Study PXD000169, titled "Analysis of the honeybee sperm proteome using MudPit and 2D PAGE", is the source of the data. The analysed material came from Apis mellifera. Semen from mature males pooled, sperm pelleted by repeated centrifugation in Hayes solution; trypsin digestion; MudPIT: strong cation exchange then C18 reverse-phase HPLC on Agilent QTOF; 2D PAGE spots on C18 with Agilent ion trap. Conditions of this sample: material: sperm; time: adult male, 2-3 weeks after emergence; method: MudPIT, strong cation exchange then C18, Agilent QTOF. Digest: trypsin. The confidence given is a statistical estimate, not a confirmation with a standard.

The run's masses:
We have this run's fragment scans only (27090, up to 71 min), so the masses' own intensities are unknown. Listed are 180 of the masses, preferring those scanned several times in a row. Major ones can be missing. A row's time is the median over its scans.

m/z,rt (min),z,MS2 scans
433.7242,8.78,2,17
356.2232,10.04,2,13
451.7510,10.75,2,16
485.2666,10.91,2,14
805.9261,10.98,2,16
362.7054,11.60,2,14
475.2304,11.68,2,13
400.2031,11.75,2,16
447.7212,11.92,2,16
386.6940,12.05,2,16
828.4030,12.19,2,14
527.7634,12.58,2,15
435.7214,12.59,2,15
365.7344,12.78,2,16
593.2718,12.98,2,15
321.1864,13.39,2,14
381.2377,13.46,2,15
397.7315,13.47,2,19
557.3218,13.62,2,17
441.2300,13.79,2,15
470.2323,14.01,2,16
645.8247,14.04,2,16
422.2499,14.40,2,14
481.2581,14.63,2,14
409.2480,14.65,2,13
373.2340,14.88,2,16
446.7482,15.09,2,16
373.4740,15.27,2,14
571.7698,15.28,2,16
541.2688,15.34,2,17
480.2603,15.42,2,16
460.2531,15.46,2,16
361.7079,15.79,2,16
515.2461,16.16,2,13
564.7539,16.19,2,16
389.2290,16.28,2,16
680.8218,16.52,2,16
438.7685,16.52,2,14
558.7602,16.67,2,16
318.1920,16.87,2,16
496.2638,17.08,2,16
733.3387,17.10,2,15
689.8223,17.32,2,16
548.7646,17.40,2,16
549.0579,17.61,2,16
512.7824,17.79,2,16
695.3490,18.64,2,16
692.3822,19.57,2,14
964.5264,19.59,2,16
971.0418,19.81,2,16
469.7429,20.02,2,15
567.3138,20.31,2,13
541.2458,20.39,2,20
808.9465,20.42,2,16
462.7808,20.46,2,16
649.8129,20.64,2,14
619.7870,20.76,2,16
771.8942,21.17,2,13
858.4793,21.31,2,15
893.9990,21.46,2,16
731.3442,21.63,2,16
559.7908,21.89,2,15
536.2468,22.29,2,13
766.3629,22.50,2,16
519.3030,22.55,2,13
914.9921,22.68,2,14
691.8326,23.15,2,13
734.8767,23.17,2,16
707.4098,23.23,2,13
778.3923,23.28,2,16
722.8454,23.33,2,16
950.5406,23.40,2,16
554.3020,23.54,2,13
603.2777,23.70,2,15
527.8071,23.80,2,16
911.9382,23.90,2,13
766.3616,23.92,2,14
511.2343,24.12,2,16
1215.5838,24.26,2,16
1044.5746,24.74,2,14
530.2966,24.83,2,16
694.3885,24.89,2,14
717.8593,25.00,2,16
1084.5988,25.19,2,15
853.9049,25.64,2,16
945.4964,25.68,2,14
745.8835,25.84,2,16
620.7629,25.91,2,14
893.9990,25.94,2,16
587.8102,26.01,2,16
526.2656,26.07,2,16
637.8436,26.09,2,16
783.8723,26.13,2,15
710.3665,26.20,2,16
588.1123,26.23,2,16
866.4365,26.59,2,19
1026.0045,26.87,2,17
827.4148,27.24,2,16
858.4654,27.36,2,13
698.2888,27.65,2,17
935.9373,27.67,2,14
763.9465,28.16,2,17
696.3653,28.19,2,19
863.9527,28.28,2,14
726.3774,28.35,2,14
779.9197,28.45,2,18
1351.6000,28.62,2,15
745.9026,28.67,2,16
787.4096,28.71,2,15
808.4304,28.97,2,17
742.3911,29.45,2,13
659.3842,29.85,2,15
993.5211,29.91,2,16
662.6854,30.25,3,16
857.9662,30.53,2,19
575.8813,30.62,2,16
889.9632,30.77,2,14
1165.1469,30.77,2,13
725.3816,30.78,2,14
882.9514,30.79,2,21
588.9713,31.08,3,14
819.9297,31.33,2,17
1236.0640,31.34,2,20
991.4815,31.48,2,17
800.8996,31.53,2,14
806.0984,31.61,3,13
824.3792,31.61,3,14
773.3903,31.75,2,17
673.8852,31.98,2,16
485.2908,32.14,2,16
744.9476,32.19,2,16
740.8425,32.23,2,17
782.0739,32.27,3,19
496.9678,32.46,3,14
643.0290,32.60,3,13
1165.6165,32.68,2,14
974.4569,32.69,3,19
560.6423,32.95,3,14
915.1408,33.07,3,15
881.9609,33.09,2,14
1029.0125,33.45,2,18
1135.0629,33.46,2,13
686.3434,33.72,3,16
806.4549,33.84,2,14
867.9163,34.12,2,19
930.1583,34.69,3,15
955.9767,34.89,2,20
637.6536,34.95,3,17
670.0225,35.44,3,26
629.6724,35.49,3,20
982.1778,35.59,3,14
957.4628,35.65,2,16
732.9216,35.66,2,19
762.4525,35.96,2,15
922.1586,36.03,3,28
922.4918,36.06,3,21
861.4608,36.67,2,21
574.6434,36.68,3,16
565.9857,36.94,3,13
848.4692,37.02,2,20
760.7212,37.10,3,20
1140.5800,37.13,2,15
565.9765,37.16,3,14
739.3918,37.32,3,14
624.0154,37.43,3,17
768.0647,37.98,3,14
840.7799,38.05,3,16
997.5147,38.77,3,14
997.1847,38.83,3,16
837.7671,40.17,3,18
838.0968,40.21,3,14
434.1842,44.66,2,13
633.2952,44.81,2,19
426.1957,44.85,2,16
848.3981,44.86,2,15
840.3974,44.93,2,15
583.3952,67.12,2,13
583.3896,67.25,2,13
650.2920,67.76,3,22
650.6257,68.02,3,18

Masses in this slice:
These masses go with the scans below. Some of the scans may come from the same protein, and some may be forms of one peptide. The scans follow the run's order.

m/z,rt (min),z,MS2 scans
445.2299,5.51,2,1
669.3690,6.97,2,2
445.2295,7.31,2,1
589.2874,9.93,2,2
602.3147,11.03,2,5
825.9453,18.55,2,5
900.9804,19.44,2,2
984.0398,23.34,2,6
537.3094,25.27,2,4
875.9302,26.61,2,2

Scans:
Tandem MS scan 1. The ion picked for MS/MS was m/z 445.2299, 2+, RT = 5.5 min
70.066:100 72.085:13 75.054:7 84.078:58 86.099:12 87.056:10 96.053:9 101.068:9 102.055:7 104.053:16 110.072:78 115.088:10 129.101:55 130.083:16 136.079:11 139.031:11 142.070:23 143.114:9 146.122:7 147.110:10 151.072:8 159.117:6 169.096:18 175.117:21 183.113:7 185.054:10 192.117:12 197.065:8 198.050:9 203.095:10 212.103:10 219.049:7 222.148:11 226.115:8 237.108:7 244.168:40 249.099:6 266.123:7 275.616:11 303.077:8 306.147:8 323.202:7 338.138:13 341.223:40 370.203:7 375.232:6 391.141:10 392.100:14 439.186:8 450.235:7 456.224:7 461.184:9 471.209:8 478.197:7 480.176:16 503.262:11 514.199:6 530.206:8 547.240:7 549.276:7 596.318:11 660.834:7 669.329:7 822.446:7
Candidate: PNEHAPPK (99%)
Assigned peaks: 70.07 -> immonium P | 84.08 -> immonium K-NH3 | 87.06 -> immonium N | 102.06 -> immonium E | 110.07 -> immonium H | 129.10 -> y1-H2O | 130.08 -> y1-NH3 | 147.11 -> y1 | 212.10 -> b2 | 244.17 -> y2 | 266.12 -> b5-H2O 2+ | 341.22 -> y3 | 461.18 -> b4-NH3 | 478.20 -> b4

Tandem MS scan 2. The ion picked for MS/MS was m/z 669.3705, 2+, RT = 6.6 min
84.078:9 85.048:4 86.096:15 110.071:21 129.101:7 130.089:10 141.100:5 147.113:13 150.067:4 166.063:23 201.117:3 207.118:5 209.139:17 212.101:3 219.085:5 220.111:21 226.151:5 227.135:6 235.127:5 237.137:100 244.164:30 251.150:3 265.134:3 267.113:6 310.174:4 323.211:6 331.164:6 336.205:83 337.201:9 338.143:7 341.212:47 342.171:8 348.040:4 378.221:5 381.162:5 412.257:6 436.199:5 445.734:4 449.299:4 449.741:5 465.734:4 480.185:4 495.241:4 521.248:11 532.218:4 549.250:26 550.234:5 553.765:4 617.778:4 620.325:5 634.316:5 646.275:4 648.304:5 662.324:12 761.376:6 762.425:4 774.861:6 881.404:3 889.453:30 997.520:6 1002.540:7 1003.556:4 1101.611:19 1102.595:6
Candidate: VHVIPNEHAPPK (99%)
Assigned peaks: 86.10 -> immonium L/I | 110.07 -> immonium H | 129.10 -> y1-H2O | 130.09 -> y1-NH3 | 147.11 -> y1 | 209.14 -> a2 | 212.10 -> int(PN) | 227.14 -> y2-NH3 | 237.14 -> b2 | 244.16 -> y2 | 267.11 -> int(EH) | 323.21 -> y3-H2O | 331.16 -> y6-NH3 2+ | 336.21 -> b3 | 338.14 -> int(EHA) | 341.21 -> y3 | 412.26 -> y4 | 449.30 -> b4 | 549.25 -> int(PNEHA) | 889.45 -> y8 | 997.52 -> b9 | 1002.54 -> y9 | 1003.56 -> y9 isotope | 1101.61 -> y10

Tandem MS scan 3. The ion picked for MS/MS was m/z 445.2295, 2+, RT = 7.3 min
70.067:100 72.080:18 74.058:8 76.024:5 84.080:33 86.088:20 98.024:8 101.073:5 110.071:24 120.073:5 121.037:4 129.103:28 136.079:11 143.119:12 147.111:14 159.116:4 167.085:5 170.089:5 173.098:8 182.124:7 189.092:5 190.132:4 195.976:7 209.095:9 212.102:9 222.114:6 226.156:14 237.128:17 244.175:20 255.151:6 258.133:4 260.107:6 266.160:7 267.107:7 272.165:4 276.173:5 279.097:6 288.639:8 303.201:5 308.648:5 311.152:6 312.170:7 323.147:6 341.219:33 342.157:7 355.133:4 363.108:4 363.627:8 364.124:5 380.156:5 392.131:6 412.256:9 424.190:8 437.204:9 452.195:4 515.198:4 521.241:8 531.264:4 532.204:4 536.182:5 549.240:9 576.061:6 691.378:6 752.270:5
Same precursor as scan 1, but 2 min later. Recurring here: that scan's b2, y1 and y3.
Candidate: PNEHAPPK (90%)
Assigned peaks: 70.07 -> immonium P | 84.08 -> immonium K-NH3 | 110.07 -> immonium H | 129.10 -> y1-H2O | 147.11 -> y1 | 212.10 -> b2 | 226.16 -> y2-H2O | 341.22 -> y3 | 412.26 -> y4 | 452.20 -> int(NEHA) | 521.24 -> a5 | 532.20 -> b5-NH3 | 549.24 -> b5

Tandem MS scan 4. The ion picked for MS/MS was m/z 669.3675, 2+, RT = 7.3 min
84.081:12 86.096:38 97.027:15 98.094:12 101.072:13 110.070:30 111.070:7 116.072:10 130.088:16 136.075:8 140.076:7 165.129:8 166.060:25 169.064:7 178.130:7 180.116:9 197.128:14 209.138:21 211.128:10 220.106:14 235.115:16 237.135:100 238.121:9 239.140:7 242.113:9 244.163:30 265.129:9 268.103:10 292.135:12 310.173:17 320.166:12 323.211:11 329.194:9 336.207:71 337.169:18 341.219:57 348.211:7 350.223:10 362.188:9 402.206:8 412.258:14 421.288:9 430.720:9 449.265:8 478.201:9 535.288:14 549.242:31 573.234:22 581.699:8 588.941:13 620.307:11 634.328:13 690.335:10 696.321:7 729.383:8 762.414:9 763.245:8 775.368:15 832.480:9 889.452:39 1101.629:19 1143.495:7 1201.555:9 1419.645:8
The same precursor as scan 2. Shared peaks include scan 2's b2, b3, y2, y3, y4, y8 and y10.
Candidate: VHVIPNEHAPPK (99%)
Assigned peaks: 84.08 -> immonium K-NH3 | 86.10 -> immonium L/I | 110.07 -> immonium H | 111.07 -> immonium H isotope | 130.09 -> y1-NH3 | 209.14 -> a2 | 237.14 -> b2 | 244.16 -> y2 | 323.21 -> y3-H2O | 336.21 -> b3 | 341.22 -> y3 | 350.22 -> int(HVI) | 412.26 -> y4 | 478.20 -> int(PNEH) | 549.24 -> int(PNEHA) | 775.37 -> y7-NH3 | 889.45 -> y8 | 1101.63 -> y10

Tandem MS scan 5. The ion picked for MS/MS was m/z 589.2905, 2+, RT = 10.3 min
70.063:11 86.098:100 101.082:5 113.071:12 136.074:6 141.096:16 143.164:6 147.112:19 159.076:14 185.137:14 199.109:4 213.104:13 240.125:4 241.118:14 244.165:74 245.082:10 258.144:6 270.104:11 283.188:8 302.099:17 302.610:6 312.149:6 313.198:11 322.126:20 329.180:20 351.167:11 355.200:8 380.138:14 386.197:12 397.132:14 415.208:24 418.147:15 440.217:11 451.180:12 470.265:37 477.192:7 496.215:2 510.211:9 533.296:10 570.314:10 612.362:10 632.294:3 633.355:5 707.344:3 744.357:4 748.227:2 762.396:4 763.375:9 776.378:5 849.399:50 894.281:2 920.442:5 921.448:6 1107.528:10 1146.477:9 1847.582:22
Candidate: SGLASEYPEPK (99%)
Assigned peaks: 70.06 -> immonium P | 86.10 -> immonium L/I | 136.07 -> immonium Y | 147.11 -> y1 | 159.08 -> int(AS) | 244.17 -> y2 | 258.14 -> b3 | 329.18 -> b4 | 355.20 -> y3-H2O | 380.14 -> int(SEY) | 451.18 -> int(ASEY) | 470.27 -> y4 | 477.19 -> int(SEYP) | 744.36 -> y6-H2O | 849.40 -> y7 | 920.44 -> y8

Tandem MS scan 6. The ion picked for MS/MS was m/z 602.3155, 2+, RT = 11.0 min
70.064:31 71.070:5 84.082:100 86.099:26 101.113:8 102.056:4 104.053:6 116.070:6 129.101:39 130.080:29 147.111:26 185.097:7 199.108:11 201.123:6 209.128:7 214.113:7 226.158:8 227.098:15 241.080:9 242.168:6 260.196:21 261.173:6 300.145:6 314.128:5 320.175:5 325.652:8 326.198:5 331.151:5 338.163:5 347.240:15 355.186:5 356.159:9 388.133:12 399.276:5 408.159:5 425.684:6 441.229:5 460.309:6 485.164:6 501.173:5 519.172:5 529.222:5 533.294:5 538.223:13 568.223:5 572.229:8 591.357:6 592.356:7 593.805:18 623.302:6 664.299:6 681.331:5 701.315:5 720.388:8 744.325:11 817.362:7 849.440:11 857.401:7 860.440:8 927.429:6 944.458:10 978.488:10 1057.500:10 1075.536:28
Candidate: KPEEEMLSLK (99%)
Assigned peaks: 70.06 -> immonium P | 71.07 -> immonium P isotope | 84.08 -> immonium K-NH3 | 86.10 -> immonium L/I | 102.06 -> immonium E | 104.05 -> immonium M | 129.10 -> y1-H2O | 147.11 -> y1 | 209.13 -> b2-NH3 | 226.16 -> b2 | 260.20 -> y2 | 338.16 -> b3-NH3 | 347.24 -> y3 | 355.19 -> b3 | 388.13 -> int(EEE) | 460.31 -> y4 | 519.17 -> int(EEEM) | 591.36 -> y5 | 593.81 -> parent-NH3 2+ | 720.39 -> y6 | 744.33 -> b6 | 849.44 -> y7 | 857.40 -> b7 | 927.43 -> b8-NH3 | 944.46 -> b8 | 978.49 -> y8 | 1057.50 -> b9 | 1075.54 -> y9

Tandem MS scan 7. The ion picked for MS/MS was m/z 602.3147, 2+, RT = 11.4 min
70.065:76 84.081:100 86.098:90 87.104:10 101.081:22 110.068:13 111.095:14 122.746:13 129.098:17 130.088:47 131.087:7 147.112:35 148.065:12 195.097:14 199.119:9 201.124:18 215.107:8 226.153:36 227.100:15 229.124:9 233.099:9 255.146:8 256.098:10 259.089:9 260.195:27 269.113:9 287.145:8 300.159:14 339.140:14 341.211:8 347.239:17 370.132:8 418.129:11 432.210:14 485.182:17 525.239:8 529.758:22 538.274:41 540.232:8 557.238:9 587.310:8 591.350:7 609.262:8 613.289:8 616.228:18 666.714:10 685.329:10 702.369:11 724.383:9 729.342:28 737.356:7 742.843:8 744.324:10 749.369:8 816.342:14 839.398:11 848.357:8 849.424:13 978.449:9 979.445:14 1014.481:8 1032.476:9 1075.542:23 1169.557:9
The same precursor as scan 6 and at about the same time. Recurring here: that scan's b2, b6, y1, y2, y3, y5, y7 and y9.
Candidate: KPEEEMLSLK (99%)
Assigned peaks: 70.07 -> immonium P | 84.08 -> immonium K-NH3 | 86.10 -> immonium L/I | 87.10 -> immonium L/I isotope | 129.10 -> y1-H2O | 130.09 -> y1-NH3 | 147.11 -> y1 | 201.12 -> int(LS) | 226.15 -> b2 | 227.10 -> int(PE) | 259.09 -> int(EE) | 260.20 -> y2 | 347.24 -> y3 | 485.18 -> int(PEEE) | 529.76 -> y9-NH3 2+ | 538.27 -> y9 2+ | 591.35 -> y5 | 613.29 -> b5 | 616.23 -> int(PEEEM) | 702.37 -> y6-H2O | 744.32 -> b6 | 839.40 -> b7-H2O | 849.42 -> y7 | 978.45 -> y8 | 1075.54 -> y9

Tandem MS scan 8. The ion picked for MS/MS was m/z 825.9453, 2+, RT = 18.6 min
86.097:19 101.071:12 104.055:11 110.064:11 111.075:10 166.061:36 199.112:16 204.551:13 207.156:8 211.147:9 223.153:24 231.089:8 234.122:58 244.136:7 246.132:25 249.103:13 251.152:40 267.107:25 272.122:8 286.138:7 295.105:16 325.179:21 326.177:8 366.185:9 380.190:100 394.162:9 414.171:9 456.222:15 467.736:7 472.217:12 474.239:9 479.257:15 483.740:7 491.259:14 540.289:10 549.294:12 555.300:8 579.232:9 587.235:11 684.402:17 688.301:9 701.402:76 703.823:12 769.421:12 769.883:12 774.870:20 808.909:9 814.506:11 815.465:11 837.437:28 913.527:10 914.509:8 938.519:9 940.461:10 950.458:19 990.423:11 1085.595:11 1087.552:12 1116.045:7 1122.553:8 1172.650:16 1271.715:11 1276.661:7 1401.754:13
Candidate: IHEVSGDVIPINMVK (99%)
Assigned peaks: 86.10 -> immonium L/I | 104.06 -> immonium M | 211.15 -> int(IP) | 223.15 -> a2 | 249.10 -> int(HE-H2O) | 251.15 -> b2 | 267.11 -> int(HE) | 272.12 -> int(GDV) | 380.19 -> b3 | 456.22 -> int(PINM) | 474.24 -> y4-NH3 | 479.26 -> b4 | 491.26 -> y4 | 555.30 -> int(PINMV) | 684.40 -> y6-NH3 | 701.40 -> y6 | 769.42 -> y14 2+ | 814.51 -> y7 | 837.44 -> b8 | 913.53 -> y8 | 950.46 -> b9 | 1085.60 -> y10 | 1172.65 -> y11 | 1271.72 -> y12

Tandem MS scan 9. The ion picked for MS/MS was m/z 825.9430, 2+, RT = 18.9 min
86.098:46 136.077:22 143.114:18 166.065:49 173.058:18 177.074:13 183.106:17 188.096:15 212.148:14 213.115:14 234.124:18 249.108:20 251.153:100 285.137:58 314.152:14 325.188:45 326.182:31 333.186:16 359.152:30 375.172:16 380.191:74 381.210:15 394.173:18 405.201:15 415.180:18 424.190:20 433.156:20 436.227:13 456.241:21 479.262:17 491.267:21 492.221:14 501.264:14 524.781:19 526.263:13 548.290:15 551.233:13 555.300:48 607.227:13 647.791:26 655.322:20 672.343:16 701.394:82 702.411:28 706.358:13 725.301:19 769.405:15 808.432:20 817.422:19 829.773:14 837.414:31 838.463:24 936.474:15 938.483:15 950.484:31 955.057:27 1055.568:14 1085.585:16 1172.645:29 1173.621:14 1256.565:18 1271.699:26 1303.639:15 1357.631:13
The same precursor as scan 8 and at about the same time. Recurring here: that scan's b3, b4, y4, y6, y10, y11, y12 and y14 2+.
Candidate: IHEVSGDVIPINMVK (99%)
Assigned peaks: 86.10 -> immonium L/I | 251.15 -> b2 | 325.19 -> int(PIN) | 359.15 -> int(VSGD) | 380.19 -> b3 | 479.26 -> b4 | 491.27 -> y4 | 548.29 -> b5-H2O | 555.30 -> int(PINMV) | 701.39 -> y6 | 769.41 -> y14 2+ | 817.42 -> parent-NH3 2+ | 837.41 -> b8 | 950.48 -> b9 | 1085.59 -> y10 | 1172.65 -> y11 | 1271.70 -> y12

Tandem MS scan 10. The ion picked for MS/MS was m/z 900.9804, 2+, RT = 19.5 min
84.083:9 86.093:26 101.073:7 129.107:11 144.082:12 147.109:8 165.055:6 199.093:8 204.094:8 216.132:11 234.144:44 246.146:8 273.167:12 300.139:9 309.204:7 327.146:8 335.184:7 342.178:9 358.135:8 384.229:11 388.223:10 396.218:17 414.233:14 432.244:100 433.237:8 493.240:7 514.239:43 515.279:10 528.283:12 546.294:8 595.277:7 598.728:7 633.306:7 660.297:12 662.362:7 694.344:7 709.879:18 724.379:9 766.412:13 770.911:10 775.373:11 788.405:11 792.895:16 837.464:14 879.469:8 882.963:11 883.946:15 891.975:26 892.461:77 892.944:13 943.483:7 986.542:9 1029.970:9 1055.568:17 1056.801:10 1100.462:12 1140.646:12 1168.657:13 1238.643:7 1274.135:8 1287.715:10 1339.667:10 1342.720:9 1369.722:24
Candidate: NNERPLIFALSNPTSK (99%)
Assigned peaks: 84.08 -> immonium K-NH3 | 147.11 -> y1 | 216.13 -> y2-H2O | 234.14 -> y2 | 335.18 -> y3 | 358.14 -> b3 | 414.23 -> y4-H2O | 432.24 -> y4 | 514.24 -> b4 | 528.28 -> b9 2+ | 546.29 -> y5 | 633.31 -> y6 | 724.38 -> b6 | 837.46 -> b7 | 891.98 -> parent-H2O 2+ | 892.46 -> parent-NH3 2+ | 1055.57 -> b9 | 1140.65 -> a10 | 1168.66 -> b10 | 1238.64 -> b11-NH3 | 1287.72 -> y12 | 1369.72 -> b12

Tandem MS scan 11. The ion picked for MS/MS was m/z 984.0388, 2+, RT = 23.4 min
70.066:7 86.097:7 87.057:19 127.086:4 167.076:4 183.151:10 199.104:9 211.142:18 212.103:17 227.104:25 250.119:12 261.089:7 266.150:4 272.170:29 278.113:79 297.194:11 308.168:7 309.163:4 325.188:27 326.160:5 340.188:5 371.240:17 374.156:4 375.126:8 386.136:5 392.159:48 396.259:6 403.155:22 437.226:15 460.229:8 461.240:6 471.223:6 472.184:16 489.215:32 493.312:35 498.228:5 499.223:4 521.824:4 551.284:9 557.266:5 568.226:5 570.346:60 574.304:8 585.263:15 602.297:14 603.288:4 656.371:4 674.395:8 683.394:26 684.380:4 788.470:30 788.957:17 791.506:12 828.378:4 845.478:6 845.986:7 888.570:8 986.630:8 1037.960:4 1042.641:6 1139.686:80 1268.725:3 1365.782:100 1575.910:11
Candidate: NYNPLPEPGPPPPIIVPR (99%)
Assigned peaks: 70.07 -> immonium P | 86.10 -> immonium L/I | 87.06 -> a1 | 183.15 -> int(PL-CO) | 199.10 -> int(PE-CO) | 211.14 -> int(PL) | 212.10 -> int(NP) | 227.10 -> int(PE) | 250.12 -> a2 | 261.09 -> b2-NH3 | 272.17 -> y2 | 278.11 -> b2 | 325.19 -> int(NPL) | 340.19 -> int(LPE) | 371.24 -> y3 | 375.13 -> b3-NH3 | 392.16 -> b3 | 472.18 -> b4-NH3 | 489.22 -> b4 | 493.31 -> y9 2+ | 521.82 -> y10 2+ | 570.35 -> y11 2+ | 574.30 -> a5 | 585.26 -> b5-NH3 | 602.30 -> b5 | 674.40 -> y13-H2O 2+ | 683.39 -> y13 2+ | 788.47 -> y15 2+ | 791.51 -> y7 | 828.38 -> b7 | 845.48 -> y16 2+ | 845.99 -> y16 2+ isotope | 888.57 -> y8 | 1042.64 -> y10 | 1139.69 -> y11 | 1268.73 -> y12 | 1365.78 -> y13 | 1575.91 -> y15

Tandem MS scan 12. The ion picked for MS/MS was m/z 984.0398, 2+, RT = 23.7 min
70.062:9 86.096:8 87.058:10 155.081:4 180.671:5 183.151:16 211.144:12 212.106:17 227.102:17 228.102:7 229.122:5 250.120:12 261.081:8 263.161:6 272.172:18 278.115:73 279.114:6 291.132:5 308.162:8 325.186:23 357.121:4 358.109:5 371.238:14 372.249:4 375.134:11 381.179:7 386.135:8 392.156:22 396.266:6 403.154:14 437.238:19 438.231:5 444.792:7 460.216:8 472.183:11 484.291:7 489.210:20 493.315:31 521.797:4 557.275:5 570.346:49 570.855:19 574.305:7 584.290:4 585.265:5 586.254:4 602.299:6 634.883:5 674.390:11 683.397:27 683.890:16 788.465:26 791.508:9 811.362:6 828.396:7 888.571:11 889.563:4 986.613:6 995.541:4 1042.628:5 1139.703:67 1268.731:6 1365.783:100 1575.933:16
Same precursor as scan 11 and at about the same time. Shared peaks include scan 11's y10, y11, y11 2+, y12, y13, y13 2+, y15 and y15 2+.
Candidate: NYNPLPEPGPPPPIIVPR (99%)
Assigned peaks: 70.06 -> immonium P | 86.10 -> immonium L/I | 87.06 -> a1 | 155.08 -> int(PG) | 183.15 -> int(PL-CO) | 211.14 -> int(PL) | 212.11 -> int(NP) | 227.10 -> int(PE) | 228.10 -> int(PE) isotope | 250.12 -> a2 | 261.08 -> b2-NH3 | 272.17 -> y2 | 278.12 -> b2 | 279.11 -> b2 isotope | 325.19 -> int(NPL) | 371.24 -> y3 | 375.13 -> b3-NH3 | 381.18 -> int(PEPG) | 392.16 -> b3 | 437.24 -> int(PLPE) | 472.18 -> b4-NH3 | 489.21 -> b4 | 493.32 -> y9 2+ | 570.35 -> y11 2+ | 570.86 -> y11 2+ isotope | 574.31 -> a5 | 584.29 -> b5-H2O | 585.27 -> b5-NH3 | 602.30 -> b5 | 634.88 -> y12 2+ | 674.39 -> y13-H2O 2+ | 683.40 -> y13 2+ | 683.89 -> y13 2+ isotope | 788.47 -> y15 2+ | 791.51 -> y7 | 811.36 -> b7-NH3 | 828.40 -> b7 | 888.57 -> y8 | 889.56 -> y8 isotope | 1042.63 -> y10 | 1139.70 -> y11 | 1268.73 -> y12 | 1365.78 -> y13 | 1575.93 -> y15

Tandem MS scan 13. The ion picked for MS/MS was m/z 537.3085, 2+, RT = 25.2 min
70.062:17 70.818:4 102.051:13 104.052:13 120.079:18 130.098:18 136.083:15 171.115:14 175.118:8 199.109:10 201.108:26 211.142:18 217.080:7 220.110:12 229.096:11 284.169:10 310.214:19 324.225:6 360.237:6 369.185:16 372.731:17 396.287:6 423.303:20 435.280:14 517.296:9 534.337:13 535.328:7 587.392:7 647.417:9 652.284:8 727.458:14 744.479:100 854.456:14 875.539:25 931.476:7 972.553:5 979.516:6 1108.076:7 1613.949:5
Candidate: TPMPLVLFR (99%)
Assigned peaks: 104.05 -> immonium M | 120.08 -> immonium F | 171.12 -> a2 | 175.12 -> y1 | 199.11 -> b2 | 201.11 -> int(PM-CO) | 211.14 -> int(PL) | 229.10 -> int(PM) | 310.21 -> int(PLV) | 324.23 -> y5 2+ | 372.73 -> y6 2+ | 435.28 -> y3 | 517.30 -> y4-NH3 | 534.34 -> y4 | 647.42 -> y5 | 727.46 -> y6-NH3 | 744.48 -> y6 | 875.54 -> y7 | 972.55 -> y8

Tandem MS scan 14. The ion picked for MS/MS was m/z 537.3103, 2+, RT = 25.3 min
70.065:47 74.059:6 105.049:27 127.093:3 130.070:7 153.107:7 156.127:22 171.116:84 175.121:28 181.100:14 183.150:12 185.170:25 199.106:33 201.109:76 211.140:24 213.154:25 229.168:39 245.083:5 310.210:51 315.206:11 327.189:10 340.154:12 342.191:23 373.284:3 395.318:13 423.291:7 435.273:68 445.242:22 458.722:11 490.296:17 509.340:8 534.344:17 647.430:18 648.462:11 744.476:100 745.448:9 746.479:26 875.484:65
Same precursor as scan 13 and at about the same time. The peaks in common include that scan's b2, y1, y3, y4, y5 and y6.
Candidate: TPMPLVLFR (99%)
Assigned peaks: 70.07 -> immonium P | 74.06 -> a1 | 171.12 -> a2 | 175.12 -> y1 | 181.10 -> b2-H2O | 199.11 -> b2 | 310.21 -> int(PLV) | 342.19 -> int(MPL) | 435.27 -> y3 | 534.34 -> y4 | 647.43 -> y5 | 744.48 -> y6

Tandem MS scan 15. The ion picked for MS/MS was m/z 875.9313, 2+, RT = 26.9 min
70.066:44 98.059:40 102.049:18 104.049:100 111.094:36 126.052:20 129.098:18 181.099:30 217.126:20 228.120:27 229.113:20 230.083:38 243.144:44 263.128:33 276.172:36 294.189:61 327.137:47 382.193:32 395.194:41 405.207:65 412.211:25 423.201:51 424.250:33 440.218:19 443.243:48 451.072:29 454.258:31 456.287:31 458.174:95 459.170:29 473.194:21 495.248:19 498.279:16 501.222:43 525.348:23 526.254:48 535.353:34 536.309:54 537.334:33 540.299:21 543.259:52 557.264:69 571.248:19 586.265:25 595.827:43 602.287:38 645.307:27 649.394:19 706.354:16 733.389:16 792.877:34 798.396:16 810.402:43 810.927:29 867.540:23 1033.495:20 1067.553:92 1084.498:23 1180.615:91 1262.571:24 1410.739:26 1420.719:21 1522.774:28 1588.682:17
Candidate: MPNDILDSTVEIEFK (99%)
Assigned peaks: 70.07 -> immonium P | 104.05 -> a1 | 276.17 -> y2-H2O | 294.19 -> y2 | 327.14 -> int(PND) | 405.21 -> y3-H2O | 424.25 -> y7-H2O 2+ | 440.22 -> int(PNDI) | 458.17 -> b4 | 459.17 -> b4 isotope | 536.31 -> y4 | 543.26 -> a5 | 571.25 -> b5 | 810.40 -> y14 2+ | 1067.55 -> y9 | 1180.62 -> y10 | 1522.77 -> y13

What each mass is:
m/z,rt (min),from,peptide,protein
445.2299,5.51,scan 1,PNEHAPPK,Uncharacterized protein LOC102654309 (A0A7M7KYA4)
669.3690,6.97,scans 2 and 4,VHVIPNEHAPPK,Uncharacterized protein LOC102654309 (A0A7M7KYA4)
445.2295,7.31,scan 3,PNEHAPPK,Uncharacterized protein LOC102654309 (A0A7M7KYA4)
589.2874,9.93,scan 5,SGLASEYPEPK,Malic enzyme (A0A7M7GSY6)
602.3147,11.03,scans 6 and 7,KPEEEMLSLK,Uncharacterized protein LOC102654309 (A0A7M7KYA4)
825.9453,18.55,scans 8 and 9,IHEVSGDVIPINMVK,Malic enzyme (A0A7M7GSY6)
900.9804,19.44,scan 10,NNERPLIFALSNPTSK,Malic enzyme (A0A7M7GSY6)
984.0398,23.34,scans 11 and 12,NYNPLPEPGPPPPIIVPR,Uncharacterized protein LOC102654309 (A0A7M7KYA4)
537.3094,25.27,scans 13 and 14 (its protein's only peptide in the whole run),TPMPLVLFR,"Dynein heavy chain 3, axonemal isoform X1 (A0A7M7SRW7) (rests on one peptide)"
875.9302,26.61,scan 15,MPNDILDSTVEIEFK,Uncharacterized protein LOC102654309 (A0A7M7KYA4)

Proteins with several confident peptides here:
- Scans 1, 2, 3, 4, 6, 7, 11, 12 and 15: 5 peptides of Uncharacterized protein LOC102654309 (LOC102654309, A0A7M7KYA4). These scans cover residues 84-105, 111-125 and 129-146 of its 159 residues.
- Scans 5, 8, 9 and 10: 3 peptides of Malic enzyme (409682, A0A7M7GSY6). These scans cover residues 39-53, 438-453 and 565-575 of its 625 residues.